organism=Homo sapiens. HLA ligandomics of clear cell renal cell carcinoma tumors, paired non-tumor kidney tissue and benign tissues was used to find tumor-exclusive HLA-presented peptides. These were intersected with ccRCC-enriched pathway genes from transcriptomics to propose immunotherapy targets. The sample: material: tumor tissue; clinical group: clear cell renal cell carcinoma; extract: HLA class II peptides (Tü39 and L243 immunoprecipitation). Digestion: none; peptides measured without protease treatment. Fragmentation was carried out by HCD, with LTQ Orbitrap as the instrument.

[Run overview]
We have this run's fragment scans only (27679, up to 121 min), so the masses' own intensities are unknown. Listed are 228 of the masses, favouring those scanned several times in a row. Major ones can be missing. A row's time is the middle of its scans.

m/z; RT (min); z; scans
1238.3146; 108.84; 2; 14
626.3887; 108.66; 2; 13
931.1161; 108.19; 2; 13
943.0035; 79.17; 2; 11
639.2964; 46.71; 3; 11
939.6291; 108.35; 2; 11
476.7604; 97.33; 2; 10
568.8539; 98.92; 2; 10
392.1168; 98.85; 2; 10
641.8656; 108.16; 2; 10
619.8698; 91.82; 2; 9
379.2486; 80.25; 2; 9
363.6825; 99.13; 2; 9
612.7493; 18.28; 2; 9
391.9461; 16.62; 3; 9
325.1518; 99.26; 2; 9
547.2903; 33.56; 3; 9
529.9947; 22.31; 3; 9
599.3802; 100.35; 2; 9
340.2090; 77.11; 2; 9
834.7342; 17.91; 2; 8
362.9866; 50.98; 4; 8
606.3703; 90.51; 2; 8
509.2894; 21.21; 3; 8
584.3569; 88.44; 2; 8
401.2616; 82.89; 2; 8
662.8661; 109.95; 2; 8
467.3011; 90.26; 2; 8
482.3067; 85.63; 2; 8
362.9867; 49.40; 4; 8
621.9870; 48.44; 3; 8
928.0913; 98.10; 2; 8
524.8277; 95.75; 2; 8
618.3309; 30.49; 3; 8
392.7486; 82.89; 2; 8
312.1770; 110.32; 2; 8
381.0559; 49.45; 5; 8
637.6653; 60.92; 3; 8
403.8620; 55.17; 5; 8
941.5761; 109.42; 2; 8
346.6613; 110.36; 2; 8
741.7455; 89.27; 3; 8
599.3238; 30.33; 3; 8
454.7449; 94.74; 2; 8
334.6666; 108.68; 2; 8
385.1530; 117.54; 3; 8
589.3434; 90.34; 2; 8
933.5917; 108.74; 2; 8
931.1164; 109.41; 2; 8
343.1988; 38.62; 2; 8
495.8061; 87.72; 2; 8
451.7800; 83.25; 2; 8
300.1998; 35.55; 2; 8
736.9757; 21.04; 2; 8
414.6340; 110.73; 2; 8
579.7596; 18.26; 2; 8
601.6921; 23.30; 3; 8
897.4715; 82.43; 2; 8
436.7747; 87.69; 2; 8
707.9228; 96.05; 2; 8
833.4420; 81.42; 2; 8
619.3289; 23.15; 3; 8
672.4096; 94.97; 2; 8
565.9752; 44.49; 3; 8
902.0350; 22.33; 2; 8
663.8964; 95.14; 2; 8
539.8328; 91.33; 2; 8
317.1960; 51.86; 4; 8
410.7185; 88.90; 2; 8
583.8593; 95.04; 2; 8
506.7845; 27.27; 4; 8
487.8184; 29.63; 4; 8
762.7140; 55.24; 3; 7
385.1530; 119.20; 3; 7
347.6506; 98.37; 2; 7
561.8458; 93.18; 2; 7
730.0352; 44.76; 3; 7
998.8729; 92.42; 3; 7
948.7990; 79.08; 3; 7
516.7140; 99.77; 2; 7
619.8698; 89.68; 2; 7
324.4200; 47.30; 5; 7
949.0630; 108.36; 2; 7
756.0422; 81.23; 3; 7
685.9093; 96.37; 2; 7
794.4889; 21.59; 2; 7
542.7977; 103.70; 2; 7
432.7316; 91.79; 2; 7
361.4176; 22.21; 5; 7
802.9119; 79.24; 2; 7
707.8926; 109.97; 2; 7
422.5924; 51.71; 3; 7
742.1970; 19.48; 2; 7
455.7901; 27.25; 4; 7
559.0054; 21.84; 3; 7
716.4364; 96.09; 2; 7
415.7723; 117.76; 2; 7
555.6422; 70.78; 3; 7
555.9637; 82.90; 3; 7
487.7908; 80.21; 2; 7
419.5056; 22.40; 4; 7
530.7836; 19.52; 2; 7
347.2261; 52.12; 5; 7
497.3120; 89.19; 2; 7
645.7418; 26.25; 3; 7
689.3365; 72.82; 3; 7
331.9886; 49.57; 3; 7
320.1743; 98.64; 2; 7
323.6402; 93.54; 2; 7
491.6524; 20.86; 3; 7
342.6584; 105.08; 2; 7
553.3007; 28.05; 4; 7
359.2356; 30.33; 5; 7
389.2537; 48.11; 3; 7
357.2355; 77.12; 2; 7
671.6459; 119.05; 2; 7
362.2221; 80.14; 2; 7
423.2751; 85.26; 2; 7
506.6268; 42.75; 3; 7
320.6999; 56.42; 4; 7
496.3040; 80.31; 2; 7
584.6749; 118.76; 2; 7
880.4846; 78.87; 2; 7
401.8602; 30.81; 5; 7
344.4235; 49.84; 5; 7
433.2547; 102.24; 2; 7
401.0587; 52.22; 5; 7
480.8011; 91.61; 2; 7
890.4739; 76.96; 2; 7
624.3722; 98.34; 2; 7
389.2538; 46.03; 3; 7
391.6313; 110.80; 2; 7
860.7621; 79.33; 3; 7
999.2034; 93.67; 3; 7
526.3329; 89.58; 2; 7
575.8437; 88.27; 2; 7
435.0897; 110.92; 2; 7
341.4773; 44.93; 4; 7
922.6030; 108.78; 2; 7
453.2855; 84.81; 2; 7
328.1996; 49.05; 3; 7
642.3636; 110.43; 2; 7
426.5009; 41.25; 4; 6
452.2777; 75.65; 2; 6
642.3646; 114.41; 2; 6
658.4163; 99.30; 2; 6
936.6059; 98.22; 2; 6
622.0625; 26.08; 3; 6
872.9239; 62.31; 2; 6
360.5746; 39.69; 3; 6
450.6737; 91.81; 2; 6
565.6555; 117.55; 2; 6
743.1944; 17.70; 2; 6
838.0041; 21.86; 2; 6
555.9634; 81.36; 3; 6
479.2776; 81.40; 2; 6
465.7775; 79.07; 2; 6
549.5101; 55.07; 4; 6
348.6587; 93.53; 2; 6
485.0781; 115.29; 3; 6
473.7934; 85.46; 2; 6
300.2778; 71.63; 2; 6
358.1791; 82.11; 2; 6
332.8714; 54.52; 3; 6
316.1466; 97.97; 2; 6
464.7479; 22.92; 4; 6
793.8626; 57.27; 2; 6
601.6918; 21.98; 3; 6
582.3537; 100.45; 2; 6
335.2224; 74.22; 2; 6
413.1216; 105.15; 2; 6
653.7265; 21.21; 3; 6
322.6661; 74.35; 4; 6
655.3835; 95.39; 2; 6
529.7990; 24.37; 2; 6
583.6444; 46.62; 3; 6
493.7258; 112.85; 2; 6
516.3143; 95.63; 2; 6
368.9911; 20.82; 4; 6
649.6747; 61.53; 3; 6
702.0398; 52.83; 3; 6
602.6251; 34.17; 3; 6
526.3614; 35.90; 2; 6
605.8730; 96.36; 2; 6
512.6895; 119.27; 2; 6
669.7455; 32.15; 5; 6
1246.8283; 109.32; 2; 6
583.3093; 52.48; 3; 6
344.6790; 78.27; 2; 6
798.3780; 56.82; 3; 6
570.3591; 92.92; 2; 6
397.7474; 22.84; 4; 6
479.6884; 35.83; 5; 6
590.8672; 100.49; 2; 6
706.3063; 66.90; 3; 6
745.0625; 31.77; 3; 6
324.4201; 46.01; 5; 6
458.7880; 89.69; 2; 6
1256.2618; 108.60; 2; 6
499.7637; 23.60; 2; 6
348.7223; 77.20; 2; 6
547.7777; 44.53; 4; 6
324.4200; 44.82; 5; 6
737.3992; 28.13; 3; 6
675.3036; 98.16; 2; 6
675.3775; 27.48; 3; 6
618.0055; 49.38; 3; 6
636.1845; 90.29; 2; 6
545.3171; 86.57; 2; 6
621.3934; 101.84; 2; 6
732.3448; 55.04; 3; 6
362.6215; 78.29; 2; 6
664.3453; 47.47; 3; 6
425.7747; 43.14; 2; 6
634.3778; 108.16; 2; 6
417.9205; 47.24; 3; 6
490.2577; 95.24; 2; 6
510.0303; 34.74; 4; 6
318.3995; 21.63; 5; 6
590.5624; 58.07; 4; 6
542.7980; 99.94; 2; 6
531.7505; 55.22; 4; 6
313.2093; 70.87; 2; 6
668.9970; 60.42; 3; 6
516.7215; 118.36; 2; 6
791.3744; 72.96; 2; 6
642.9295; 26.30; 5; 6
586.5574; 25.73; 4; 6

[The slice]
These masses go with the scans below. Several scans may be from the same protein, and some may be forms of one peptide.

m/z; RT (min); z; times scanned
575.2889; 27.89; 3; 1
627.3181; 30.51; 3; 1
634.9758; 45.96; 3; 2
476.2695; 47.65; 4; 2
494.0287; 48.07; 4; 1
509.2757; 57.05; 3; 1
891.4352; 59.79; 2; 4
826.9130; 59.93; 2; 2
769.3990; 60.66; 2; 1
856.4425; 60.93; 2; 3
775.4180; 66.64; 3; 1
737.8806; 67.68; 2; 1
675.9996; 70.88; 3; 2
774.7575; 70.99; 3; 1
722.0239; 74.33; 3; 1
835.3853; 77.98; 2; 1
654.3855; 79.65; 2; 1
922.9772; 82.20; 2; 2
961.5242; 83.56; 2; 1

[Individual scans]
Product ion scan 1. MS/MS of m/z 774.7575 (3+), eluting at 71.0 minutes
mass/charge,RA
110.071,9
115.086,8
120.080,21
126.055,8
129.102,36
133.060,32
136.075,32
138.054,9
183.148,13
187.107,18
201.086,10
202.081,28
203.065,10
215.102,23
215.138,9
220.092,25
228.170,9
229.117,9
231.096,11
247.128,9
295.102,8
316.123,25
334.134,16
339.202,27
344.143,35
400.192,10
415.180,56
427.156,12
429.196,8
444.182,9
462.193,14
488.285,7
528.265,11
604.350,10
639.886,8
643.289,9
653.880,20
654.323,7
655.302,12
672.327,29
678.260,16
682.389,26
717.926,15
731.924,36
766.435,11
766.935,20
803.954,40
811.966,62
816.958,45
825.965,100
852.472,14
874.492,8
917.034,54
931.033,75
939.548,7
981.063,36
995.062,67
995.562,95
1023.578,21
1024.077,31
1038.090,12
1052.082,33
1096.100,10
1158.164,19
Peak labels:
133.060,y1
187.107,internal-VS
202.081,y2-H2O
203.065,y2-NH3
220.092,y2
229.117,internal-DL
316.123,y4-H2O
334.134,y4
339.202,internal-LPQ
400.192,b4
444.182,y5-H2O
462.193,y5
604.350,b11++
653.880,b12++
654.323,y7-H2O
655.302,y7-NH3
672.327,y7
682.389,b13++
731.924,b14++
766.435,b15-H2O++
766.935,b15-NH3++
816.958,b16-H2O++
825.965,b16++
852.472,b8-NH3
874.492,b17++
931.033,b18++
995.062,b19++
995.562,b19++ iso1
1023.578,b20++
1024.077,b20++ iso1
1052.082,b21++
Peptide matches:
- AGRDLSRLPQLVGVSTPLQGGSN, probability 0.99

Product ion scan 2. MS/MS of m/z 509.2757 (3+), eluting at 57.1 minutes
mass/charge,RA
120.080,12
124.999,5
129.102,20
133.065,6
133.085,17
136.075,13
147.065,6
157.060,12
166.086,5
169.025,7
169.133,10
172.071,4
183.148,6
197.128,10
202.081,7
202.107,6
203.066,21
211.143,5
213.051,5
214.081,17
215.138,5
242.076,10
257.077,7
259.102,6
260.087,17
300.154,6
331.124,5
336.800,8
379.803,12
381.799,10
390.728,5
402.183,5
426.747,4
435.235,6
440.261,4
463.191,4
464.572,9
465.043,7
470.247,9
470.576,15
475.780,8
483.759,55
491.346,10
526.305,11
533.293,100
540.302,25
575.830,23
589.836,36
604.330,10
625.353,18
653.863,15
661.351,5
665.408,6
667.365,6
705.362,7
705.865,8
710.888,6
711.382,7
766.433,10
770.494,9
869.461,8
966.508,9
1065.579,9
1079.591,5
Peak labels:
136.075,immonium Y
169.133,a2
172.071,internal-GN
183.148,internal-PL-CO
197.128,b2
202.081,y2-H2O
203.066,y2-NH3
211.143,internal-PL
259.102,y3-H2O
260.087,y3-NH3
300.154,internal-IAD
331.124,y4-NH3
440.261,b7++
475.780,b8++
533.293,b9++
589.836,b10++
625.353,b11++
653.863,b12++
667.365,internal-PLYRH
705.362,y13-NH3++
705.865,y13-NH3++ iso1
710.888,b13++
766.433,b6
1065.579,b9
Peptide matches:
- VPLYRHIADLAGNS, probability 0.99

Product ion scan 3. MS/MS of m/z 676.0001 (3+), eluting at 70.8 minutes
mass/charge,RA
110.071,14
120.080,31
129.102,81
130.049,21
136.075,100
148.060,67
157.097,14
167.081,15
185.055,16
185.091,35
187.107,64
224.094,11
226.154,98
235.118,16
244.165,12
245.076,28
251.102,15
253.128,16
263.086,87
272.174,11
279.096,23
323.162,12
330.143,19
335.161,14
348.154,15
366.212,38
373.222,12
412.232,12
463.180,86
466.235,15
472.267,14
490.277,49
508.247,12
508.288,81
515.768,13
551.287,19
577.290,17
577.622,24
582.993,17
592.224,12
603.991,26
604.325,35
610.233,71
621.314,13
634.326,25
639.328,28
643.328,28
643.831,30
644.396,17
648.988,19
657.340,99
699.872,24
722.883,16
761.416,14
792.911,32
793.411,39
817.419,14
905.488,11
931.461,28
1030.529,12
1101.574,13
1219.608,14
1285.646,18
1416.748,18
Peak labels:
120.080,immonium F
130.049,y1-H2O
136.075,immonium Y
148.060,y1
245.076,y2-H2O
263.086,y2
330.143,internal-PSY-H2O
348.154,internal-PSY
373.222,b3
463.180,internal-PSYD
466.235,b8++
515.768,b9++
551.287,b10++
592.224,y5-H2O
610.233,y5
643.328,b12-H2O++
643.831,b12-H2O++ iso1
699.872,b13-H2O++
817.419,b7
931.461,b8
1030.529,b9
1101.574,b10
1285.646,b12-H2O
1416.748,b13
Peptide matches:
- FPKPPSYNVATTLPSYDE, probability 0.90

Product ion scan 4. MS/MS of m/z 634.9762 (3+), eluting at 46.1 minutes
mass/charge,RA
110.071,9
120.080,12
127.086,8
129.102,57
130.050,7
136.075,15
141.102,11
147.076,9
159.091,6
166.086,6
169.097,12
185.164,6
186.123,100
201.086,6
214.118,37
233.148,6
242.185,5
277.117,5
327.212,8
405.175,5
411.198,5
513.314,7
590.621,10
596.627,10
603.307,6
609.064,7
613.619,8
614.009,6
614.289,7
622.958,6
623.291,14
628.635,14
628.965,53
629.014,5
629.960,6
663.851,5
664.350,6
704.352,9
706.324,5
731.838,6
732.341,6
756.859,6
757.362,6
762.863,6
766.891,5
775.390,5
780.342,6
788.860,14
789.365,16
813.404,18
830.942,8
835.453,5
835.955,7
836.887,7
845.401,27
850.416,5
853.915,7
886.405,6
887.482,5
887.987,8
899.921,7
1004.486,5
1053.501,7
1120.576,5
Peak labels:
110.071,immonium H
120.080,immonium F
166.086,y1
186.123,a2
214.118,b2
242.185,internal-KL
277.117,y2-H2O
405.175,y3-H2O
628.965,p-H2O+++
731.838,y14++
732.341,y14++ iso1
756.859,y15-CH4SO++
757.362,y15-CH4SO++ iso1
780.342,y15-NH3++
788.860,y15++
789.365,y15++ iso1
813.404,y16-CH4SO++
836.887,y16-NH3++
845.401,y16++
850.416,b9
1053.501,y9
Peptide matches:
- NVINGGSHAGNKLAM[Oxidation]QEF, probability 0.90

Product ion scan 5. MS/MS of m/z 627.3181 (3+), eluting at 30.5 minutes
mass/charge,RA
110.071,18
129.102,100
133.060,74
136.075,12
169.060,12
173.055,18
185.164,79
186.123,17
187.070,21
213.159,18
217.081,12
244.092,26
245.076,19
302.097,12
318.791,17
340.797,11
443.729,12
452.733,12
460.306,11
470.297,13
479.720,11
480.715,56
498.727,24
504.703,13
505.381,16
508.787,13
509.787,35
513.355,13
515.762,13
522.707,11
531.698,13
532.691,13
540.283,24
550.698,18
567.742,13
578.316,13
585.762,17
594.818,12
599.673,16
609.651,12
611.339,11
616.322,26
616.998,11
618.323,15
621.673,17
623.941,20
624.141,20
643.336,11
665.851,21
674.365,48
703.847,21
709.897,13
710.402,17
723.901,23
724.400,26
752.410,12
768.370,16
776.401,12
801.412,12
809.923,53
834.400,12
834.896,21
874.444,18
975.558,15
Peak labels:
133.060,y2
136.075,immonium Y
185.164,a2
213.159,b2
244.092,y3-H2O
302.097,internal-GDE
470.297,b4
665.851,b12-NH3++
674.365,b12++
723.901,b13++
724.400,b13++ iso1
752.410,b14++
801.412,b15-NH3++
809.923,b15++
834.400,y16++
834.896,y16++ iso1
874.444,b16++
Peptide matches:
- VIKEKYGKDATNVGDEGG, probability 0.90

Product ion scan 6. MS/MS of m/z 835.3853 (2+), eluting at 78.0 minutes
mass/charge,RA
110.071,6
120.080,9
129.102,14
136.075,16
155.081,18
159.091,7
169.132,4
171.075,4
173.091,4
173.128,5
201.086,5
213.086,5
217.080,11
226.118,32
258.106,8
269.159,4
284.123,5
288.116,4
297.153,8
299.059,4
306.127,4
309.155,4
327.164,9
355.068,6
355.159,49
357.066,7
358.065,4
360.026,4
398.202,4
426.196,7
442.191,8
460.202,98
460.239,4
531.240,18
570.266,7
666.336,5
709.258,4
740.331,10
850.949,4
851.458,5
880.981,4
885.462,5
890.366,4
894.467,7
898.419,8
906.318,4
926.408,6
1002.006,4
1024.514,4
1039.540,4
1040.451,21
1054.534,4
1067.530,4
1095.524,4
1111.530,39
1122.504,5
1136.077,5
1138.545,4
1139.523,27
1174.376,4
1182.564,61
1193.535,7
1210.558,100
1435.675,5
Peak labels:
120.080,immonium F
155.081,internal-PG
159.091,immonium W
173.091,internal-AE-CO
201.086,internal-AE
217.080,y2-H2O
226.118,internal-APG
258.106,internal-GAE
288.116,y3-H2O
297.153,internal-APGA
306.127,y3
355.159,internal-PGAE
442.191,y5-H2O
460.202,y5
531.240,y6
570.266,b9++
740.331,b6
898.419,a7
926.408,b7
1040.451,b8
1111.530,a9
1122.504,b9-NH3
1139.523,b9
1182.564,a10
1193.535,b10-NH3
1210.558,b10
1435.675,b13
Peptide matches:
- DSRSFFWNVAPGAES, probability 0.99

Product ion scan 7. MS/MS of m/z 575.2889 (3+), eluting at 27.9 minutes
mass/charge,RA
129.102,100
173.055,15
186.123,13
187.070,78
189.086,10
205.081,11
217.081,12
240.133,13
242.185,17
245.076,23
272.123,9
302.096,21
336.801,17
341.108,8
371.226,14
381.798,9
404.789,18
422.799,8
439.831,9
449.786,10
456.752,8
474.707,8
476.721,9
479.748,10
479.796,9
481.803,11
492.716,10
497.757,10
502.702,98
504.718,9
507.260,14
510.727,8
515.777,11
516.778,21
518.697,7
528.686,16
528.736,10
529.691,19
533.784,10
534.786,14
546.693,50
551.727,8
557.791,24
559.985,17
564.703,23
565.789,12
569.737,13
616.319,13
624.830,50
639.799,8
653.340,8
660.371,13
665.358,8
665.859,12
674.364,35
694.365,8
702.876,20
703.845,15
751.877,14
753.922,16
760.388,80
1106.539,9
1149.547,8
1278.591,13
Peak labels:
187.070,y2-H2O
205.081,y2
242.185,b2
272.123,internal-VGD
302.096,y3-H2O
371.226,b3
616.319,b11-NH3++
624.830,b11++
665.358,b12-H2O++
665.859,b12-H2O++ iso1
674.364,b12++
694.365,b13-NH3++
702.876,b13++
751.877,b14-NH3++
760.388,b14++
Peptide matches:
- IKEKYGKDATNVGDEG, probability 0.90

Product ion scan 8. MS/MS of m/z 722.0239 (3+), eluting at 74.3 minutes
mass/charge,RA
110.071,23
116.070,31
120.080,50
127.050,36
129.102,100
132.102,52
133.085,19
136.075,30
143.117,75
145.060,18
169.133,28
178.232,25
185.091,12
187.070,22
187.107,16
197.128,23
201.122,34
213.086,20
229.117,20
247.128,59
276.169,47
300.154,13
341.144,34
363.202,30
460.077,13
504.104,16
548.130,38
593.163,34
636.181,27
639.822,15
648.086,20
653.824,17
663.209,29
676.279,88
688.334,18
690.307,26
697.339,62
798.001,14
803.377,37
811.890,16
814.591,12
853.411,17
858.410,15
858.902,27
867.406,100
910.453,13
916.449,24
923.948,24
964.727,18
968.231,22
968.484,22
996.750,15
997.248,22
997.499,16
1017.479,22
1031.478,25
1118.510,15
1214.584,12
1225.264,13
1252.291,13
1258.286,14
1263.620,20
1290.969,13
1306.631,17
Peak labels:
120.080,immonium F
132.102,y1
136.075,immonium Y
229.117,y2-H2O
247.128,y2
276.169,b2
300.154,y3-H2O
341.144,internal-PDQ
363.202,b3
653.824,b11++
688.334,b12-H2O++
690.307,b6
697.339,b12++
803.377,b14++
858.410,y8
867.406,b15++
923.948,b16++
1306.631,b11
Peptide matches:
- FKSPDDPSRYISPDQLADL, probability 0.99

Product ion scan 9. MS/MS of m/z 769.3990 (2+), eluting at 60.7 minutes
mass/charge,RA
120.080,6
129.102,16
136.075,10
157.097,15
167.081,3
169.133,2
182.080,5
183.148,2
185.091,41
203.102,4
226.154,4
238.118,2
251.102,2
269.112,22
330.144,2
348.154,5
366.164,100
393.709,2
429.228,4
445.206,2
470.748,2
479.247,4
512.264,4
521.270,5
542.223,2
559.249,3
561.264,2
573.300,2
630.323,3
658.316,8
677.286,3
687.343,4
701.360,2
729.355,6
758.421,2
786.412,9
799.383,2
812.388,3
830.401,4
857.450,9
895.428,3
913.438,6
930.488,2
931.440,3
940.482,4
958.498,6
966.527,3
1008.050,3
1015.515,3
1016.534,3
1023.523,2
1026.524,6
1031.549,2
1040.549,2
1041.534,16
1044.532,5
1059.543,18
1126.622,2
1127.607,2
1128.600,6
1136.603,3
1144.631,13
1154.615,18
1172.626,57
Peak labels:
136.075,immonium Y
157.097,internal-PS-CO
167.081,internal-PS-H2O
182.080,y1
185.091,internal-PS
203.102,internal-TT
226.154,b2
251.102,y2-H2O
269.112,y2
348.154,y3-H2O
366.164,y3
393.709,b7++
429.228,b8++
445.206,internal-PPSY
470.748,b9-H2O++
479.247,y4
521.270,b10-H2O++
559.249,internal-PPSYN
561.264,internal-PSYNV
573.300,b5
658.316,internal-PPSYNV
687.343,b6
758.421,a7
786.412,b7
857.450,b8
940.482,b9-H2O
958.498,b9
1031.549,a10
1041.534,b10-H2O
1059.543,b10
1144.631,a11
1154.615,b11-H2O
1172.626,b11
Peptide matches:
- KPPSYNVATTLPSY, probability 0.99

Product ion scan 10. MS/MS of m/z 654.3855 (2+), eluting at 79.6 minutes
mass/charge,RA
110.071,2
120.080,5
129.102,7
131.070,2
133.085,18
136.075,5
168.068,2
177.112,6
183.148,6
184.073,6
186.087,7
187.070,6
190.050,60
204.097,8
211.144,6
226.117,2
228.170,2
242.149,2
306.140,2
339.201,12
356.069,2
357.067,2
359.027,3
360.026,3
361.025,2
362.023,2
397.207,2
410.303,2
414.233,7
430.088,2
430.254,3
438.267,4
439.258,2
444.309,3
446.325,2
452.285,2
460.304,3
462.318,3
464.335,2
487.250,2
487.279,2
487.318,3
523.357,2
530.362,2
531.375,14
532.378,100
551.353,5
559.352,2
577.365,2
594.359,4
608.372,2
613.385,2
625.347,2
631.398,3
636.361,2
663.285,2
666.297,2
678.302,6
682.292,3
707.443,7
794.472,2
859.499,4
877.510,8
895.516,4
Peak labels:
183.148,a2
186.087,y2-NH3
211.144,b2
339.201,b3
452.285,b4
523.357,a5
551.353,b5
608.372,b6
707.443,b7
794.472,b8
877.510,b9-H2O
895.516,b9
Peptide matches:
- LPQLVGVSTPLQG-[Amidated], probability 0.99

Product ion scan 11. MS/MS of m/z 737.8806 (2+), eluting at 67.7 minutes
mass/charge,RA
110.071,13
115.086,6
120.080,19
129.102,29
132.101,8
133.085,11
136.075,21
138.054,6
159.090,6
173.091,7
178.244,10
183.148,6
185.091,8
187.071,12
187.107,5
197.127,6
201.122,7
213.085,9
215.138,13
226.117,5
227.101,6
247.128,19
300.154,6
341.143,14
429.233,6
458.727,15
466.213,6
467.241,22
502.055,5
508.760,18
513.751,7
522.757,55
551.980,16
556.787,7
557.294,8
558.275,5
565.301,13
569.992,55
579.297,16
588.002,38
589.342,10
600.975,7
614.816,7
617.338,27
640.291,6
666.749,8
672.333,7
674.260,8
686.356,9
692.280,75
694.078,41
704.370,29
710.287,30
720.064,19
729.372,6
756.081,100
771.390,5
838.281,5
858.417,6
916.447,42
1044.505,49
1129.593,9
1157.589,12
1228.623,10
Compared with scan 8, the neutral mass is about 689.30 Da lighter. Recurring here: scan 8's y1, y2 and y8. Shifted by that mass, divided by the ion's charge: scan 8's b11 to 617.338 (b5 here), b14++ to 458.727 (b8++ here), b15++ to 522.757 (b9++ here), b16++ to 579.297 (b10++ here).
Peak labels:
132.101,y1
136.075,immonium Y
185.091,b2
247.128,y2
300.154,y3-H2O
341.143,internal-PDQ
458.727,b8++
513.751,b9-H2O++
522.757,b9++
579.297,b10++
589.342,a5
614.816,b11++
617.338,b5
640.291,internal-PDQLAD
672.333,b12++
686.356,b6-H2O
704.370,b6
771.390,y7
858.417,y8
916.447,b8
1044.505,b9
1129.593,a10
1157.589,b10
1228.623,b11
Peptide matches:
- PSRYISPDQLADL, probability 0.99

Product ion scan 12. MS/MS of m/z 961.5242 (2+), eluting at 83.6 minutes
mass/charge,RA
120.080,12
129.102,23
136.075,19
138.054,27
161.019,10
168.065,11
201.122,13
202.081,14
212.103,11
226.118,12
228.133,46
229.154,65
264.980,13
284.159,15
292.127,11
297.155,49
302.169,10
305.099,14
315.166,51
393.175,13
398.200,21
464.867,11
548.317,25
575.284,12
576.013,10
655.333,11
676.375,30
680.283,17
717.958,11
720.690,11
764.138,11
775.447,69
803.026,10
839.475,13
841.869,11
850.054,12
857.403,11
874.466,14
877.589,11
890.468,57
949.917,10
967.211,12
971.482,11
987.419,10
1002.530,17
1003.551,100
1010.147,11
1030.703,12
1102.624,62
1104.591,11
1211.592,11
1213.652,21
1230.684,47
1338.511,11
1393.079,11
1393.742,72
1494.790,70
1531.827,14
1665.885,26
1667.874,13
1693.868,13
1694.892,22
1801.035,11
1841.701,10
Peak labels:
136.075,immonium Y
201.122,internal-SL
202.081,internal-NS
228.133,b2
229.154,y2
284.159,internal-SLT-H2O
292.127,internal-YQ
297.155,b3-H2O
302.169,internal-SLT
315.166,b3
393.175,internal-TYQ
548.317,y4
676.375,y5
775.447,y6
890.468,y7
1003.551,y8
1102.624,y9
1213.652,y10-NH3
1230.684,y10
1393.742,y11
1494.790,y12
1665.885,a14
1693.868,b14
1694.892,y14
Peptide matches:
- LNSLTYQVLDVQRYPL, probability 0.99

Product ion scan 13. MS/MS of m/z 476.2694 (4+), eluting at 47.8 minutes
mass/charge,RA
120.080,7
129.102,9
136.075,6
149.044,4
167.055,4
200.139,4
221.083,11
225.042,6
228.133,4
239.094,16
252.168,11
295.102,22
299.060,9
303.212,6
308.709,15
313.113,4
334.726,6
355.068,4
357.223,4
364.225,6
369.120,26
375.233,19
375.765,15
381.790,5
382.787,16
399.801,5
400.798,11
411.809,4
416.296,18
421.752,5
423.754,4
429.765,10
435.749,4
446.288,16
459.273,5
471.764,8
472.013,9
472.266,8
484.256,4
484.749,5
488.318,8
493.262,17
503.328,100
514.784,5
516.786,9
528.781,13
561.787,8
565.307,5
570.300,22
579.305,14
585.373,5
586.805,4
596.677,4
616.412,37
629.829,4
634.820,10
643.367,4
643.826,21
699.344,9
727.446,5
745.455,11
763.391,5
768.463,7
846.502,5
Peak labels:
120.080,immonium F
129.102,y1-H2O
200.139,y3-NH3++
228.133,internal-NL
252.168,y4++
303.212,y2
308.709,y5++
357.223,internal-SIR
364.225,y6-H2O++
416.296,y3
423.754,y7++
435.749,b7++
459.273,y8++
471.764,p-H2O++++
472.013,p-NH3++++
472.266,p-NH3++++ iso1
484.256,b8-H2O++
484.749,b8-NH3++
493.262,b8++
503.328,y4
516.786,y9++
528.781,b9++
570.300,b10-H2O++
579.305,b10++
596.677,y15+++
616.412,y5
634.820,b11-H2O++
643.367,b5
643.826,b11++
727.446,y6-H2O
745.455,y6
846.502,y7
Peptide matches:
- NPRKFNLDATELSIRK, probability 0.99

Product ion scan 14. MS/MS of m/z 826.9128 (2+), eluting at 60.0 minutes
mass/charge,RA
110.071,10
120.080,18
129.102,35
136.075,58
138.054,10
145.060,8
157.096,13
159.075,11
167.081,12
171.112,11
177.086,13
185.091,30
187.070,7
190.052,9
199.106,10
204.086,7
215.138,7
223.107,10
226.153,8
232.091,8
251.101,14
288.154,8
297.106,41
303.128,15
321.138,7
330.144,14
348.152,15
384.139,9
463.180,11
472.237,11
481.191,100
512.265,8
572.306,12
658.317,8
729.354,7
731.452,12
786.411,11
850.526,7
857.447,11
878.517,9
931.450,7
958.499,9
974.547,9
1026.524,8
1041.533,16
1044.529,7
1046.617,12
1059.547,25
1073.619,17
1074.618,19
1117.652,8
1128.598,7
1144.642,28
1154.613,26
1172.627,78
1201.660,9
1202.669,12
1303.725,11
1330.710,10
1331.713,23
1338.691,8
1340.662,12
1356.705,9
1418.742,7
Compared with scan 9, this peptide measures about 115.03 Da heavier. The peaks in common include that scan's b2, b7, b8, b9, b10 and b11. Shifted by that mass: scan 9's y1 to 297.106 (y2 here), y2 to 384.139 (y3 here), y3 to 481.191 (y4 here).
Peak labels:
136.075,immonium Y
157.096,internal-PS-CO
167.081,internal-PS-H2O
171.112,internal-VA
185.091,internal-PS
215.138,internal-TL
223.107,internal-SY-CO
226.153,b2
251.101,internal-SY
297.106,y2
330.144,internal-PSY-H2O
348.152,internal-PSY
384.139,y3
463.180,y4-H2O
481.191,y4
658.317,internal-PPSYNV
786.411,b7
857.447,b8
958.499,b9
1041.533,b10-H2O
1059.547,b10
1154.613,b11-H2O
1172.627,b11
1338.691,b13-H2O
1356.705,b13
Peptide matches:
- KPPSYNVATTLPSYD, probability 0.99

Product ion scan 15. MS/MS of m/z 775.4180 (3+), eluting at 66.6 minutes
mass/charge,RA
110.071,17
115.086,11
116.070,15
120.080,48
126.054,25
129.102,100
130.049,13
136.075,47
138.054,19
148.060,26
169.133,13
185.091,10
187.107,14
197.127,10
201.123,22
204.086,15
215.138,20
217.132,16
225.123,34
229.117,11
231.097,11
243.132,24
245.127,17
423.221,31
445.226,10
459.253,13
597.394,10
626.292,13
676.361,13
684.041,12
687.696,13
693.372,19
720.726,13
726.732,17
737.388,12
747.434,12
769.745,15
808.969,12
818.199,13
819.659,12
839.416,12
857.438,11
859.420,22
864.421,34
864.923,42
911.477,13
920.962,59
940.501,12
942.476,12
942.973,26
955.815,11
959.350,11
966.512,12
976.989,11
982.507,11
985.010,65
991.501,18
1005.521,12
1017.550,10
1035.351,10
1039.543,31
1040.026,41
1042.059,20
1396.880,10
Peak labels:
110.071,immonium H
120.080,immonium F
130.049,b1
148.060,y1
215.138,a2
225.123,b2-H2O
229.117,y2-H2O
243.132,b2
445.226,y4
597.394,b5
859.420,y8
864.421,y15++
864.923,y15++ iso1
920.962,y16++
940.501,b16++
985.010,y17++
Peptide matches:
- [Acetyl]-SILKIHAREIFDSRGNPTVE, probability 0.90

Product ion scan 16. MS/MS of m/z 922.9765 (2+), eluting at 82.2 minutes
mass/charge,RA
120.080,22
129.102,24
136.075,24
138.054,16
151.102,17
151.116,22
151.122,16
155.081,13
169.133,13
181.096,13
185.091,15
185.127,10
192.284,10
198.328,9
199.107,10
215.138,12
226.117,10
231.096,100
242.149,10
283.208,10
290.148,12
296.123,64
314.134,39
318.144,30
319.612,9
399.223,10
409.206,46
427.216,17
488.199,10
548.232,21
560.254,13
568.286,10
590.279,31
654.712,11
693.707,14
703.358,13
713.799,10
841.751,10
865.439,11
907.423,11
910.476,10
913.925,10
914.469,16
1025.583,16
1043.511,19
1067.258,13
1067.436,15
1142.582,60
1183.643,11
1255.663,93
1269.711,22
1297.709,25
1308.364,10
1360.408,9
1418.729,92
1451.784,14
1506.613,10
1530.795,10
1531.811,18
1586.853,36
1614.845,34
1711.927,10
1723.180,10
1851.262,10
Peak labels:
136.075,immonium Y
155.081,internal-PG
181.096,internal-PT-H2O
185.091,a2
199.107,internal-PT
215.138,internal-TL
231.096,y2
296.123,b3-H2O
314.134,b3
318.144,internal-PGY
399.223,a4
409.206,b4-H2O
427.216,b4
548.232,y5
590.279,b5
703.358,b6
914.469,y8
1043.511,y9
1142.582,y10
1255.663,y11
1269.711,a11
1297.709,b11
1418.729,y12
1451.784,b13
1531.811,y13
1586.853,a14
1614.845,b14
Peptide matches:
- DPTLYIVERPLPGYPD, probability 0.99

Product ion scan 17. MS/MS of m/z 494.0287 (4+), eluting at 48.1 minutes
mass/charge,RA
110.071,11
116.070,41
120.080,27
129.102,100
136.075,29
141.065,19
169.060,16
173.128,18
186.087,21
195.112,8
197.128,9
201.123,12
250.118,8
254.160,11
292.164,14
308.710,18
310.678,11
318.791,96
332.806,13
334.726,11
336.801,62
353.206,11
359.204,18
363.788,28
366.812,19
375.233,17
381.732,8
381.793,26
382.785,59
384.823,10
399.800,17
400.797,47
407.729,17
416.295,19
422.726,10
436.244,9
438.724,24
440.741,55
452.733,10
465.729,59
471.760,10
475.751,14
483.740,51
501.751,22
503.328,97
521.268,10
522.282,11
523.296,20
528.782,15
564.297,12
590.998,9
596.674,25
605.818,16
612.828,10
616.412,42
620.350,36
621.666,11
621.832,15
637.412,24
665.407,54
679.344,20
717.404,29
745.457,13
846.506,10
Compared with scan 13, this peptide measures about 71.04 Da heavier. Shared peaks include that scan's y3, y4, y5, y5++, y6, y7 and y15+++. Moved by the same mass, divided by the ion's charge: that scan's b8++ to 528.782 (b9++ here), b9++ to 564.297 (b10++ here), b11++ to 679.344 (b12++ here).
Peak labels:
120.080,immonium F
129.102,y1-H2O
169.060,b2-NH3
186.087,b2
308.710,y5++
416.295,y3
503.328,y4
528.782,b9++
564.297,b10++
596.674,y15+++
605.818,b11-H2O++
616.412,y5
621.832,y11-NH3++
679.344,b12++
745.457,y6
846.506,y7
Peptide matches:
- ANPRKFNLDATELSIRK, probability 0.90

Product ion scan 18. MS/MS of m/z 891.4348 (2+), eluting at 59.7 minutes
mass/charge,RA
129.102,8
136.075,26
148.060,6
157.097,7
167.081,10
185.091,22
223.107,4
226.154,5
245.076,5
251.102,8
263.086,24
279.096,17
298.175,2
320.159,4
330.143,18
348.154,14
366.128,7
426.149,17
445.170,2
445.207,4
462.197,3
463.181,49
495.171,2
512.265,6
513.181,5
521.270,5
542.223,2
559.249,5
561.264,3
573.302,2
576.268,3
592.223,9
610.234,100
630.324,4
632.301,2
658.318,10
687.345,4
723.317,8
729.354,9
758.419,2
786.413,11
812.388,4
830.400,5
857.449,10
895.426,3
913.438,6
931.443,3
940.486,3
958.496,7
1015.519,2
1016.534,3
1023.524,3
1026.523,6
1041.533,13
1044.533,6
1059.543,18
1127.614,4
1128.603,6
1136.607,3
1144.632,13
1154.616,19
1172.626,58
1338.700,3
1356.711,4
Relative to scan 14, the neutral mass is about 129.04 Da heavier. The peaks in common include that scan's b2, b7, b8, b9, b10, b11 and b13. Moved by the same mass: that scan's y2 to 426.149 (y3 here), y3 to 513.181 (y4 here), y4 to 610.234 (y5 here).
Peak labels:
136.075,immonium Y
148.060,y1
157.097,internal-PS-CO
167.081,internal-PS-H2O
185.091,internal-PS
223.107,internal-SY-CO
226.154,b2
245.076,y2-H2O
251.102,internal-SY
263.086,y2
279.096,internal-YD
298.175,internal-LPS
330.143,internal-PSY-H2O
348.154,internal-PSY
366.128,internal-SYD
426.149,y3
445.207,internal-PPSY
462.197,internal-PSYN
463.181,internal-PSYD
495.171,y4-H2O
513.181,y4
521.270,b10-H2O++
559.249,internal-PPSYN
561.264,internal-PSYNV
573.302,b5
592.223,y5-H2O
610.234,y5
632.301,internal-PSYNVA
658.318,internal-PPSYNV
687.345,b6
723.317,y6
758.419,a7
786.413,b7
857.449,b8
940.486,b9-H2O
958.496,b9
1041.533,b10-H2O
1059.543,b10
1144.632,a11
1154.616,b11-H2O
1172.626,b11
1338.700,b13-H2O
1356.711,b13
Peptide matches:
- KPPSYNVATTLPSYDE, probability 0.99

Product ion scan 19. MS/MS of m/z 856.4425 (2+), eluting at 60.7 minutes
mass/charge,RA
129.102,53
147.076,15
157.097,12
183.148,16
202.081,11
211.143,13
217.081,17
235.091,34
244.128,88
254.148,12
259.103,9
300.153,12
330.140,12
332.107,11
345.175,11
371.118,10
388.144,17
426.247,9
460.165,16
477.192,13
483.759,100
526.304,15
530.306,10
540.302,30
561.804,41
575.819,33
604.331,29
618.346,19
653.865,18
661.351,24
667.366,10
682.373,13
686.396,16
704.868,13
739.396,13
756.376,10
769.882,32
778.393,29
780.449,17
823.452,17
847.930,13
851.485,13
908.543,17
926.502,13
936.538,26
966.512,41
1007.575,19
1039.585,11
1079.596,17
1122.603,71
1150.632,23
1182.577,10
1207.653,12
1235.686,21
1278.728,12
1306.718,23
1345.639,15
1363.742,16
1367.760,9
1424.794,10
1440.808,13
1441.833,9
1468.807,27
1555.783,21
Peak labels:
129.102,a2
157.097,b2
183.148,internal-PL-CO
202.081,internal-NS
211.143,internal-PL
217.081,y2-H2O
235.091,y2
254.148,b3
259.103,internal-GNS
300.153,internal-IAD
330.140,internal-AGNS
332.107,y3-NH3
388.144,y4-H2O
460.165,y5-NH3
477.192,y5
530.306,internal-PLYR
561.804,b10++
618.346,b11++
653.865,b12++
667.366,internal-PLYRH
682.373,b13++
686.396,b6
739.396,b14++
769.882,y14-NH3++
778.393,y14++
780.449,internal-PLYRHI
823.452,b7
847.930,p-NH3++
908.543,a8
936.538,b8
1007.575,b9
1122.603,b10
1182.577,y11
1235.686,b11
1278.728,a12
1306.718,b12
1345.639,y12
1363.742,b13
1555.783,y14
Peptide matches:
- GVPLYRHIADLAGNSE, probability 0.99

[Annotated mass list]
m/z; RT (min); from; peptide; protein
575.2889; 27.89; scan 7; IKEKYGKDATNVGDEG; ENO1
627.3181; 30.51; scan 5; VIKEKYGKDATNVGDEGG; ENO1
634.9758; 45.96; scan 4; NVINGGSHAGNKLAM[Oxidation]QEF; ENO1 (or a close relative)
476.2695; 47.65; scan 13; NPRKFNLDATELSIRK; STX6
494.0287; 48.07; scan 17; ANPRKFNLDATELSIRK; STX6
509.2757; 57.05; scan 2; VPLYRHIADLAGNS; ENO1
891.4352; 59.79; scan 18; KPPSYNVATTLPSYDE; NDFIP1
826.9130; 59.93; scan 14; KPPSYNVATTLPSYD; NDFIP1
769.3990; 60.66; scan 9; KPPSYNVATTLPSY; NDFIP1
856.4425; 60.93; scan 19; GVPLYRHIADLAGNSE; ENO1
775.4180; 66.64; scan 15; [Acetyl]-SILKIHAREIFDSRGNPTVE; ENO1
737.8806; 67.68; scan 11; PSRYISPDQLADL; ENO1
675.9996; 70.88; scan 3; FPKPPSYNVATTLPSYDE; NDFIP1
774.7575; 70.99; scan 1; AGRDLSRLPQLVGVSTPLQGGSN; B4GALT1
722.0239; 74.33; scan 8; FKSPDDPSRYISPDQLADL; ENO1
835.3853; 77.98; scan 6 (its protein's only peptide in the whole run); DSRSFFWNVAPGAES; NCSTN (rests on one peptide)
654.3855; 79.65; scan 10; LPQLVGVSTPLQG-[Amidated]; B4GALT1
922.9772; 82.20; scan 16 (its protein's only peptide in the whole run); DPTLYIVERPLPGYPD; CAVIN1 (rests on one peptide)
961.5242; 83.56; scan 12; LNSLTYQVLDVQRYPL; B4GALT1

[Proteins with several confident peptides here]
- Scans 1, 10 and 12: 3 peptides of Beta-1,4-galactosyltransferase 1 (B4GALT1, P15291). These scans cover residues 43-65 and 371-386 of its 398 residues.
- Scans 2, 4, 5, 7, 8, 11, 15 and 19: 8 peptides of Alpha-enolase (ENO1, P06733). These scans cover residues 2-21, 127-142, 151-168, 195-212 and 261-279 of its 434 residues. 1 of the peptides could also come from a close relative.
- Scans 3, 9, 14 and 18: 4 peptides of NEDD4 family-interacting protein 1 (NDFIP1, Q9BT67). These scans cover residues 61-78 of its 221 residues.
- Scans 13 and 17: 2 peptides of Syntaxin-6 (STX6, O43752). These scans cover residues 73-89 of its 255 residues.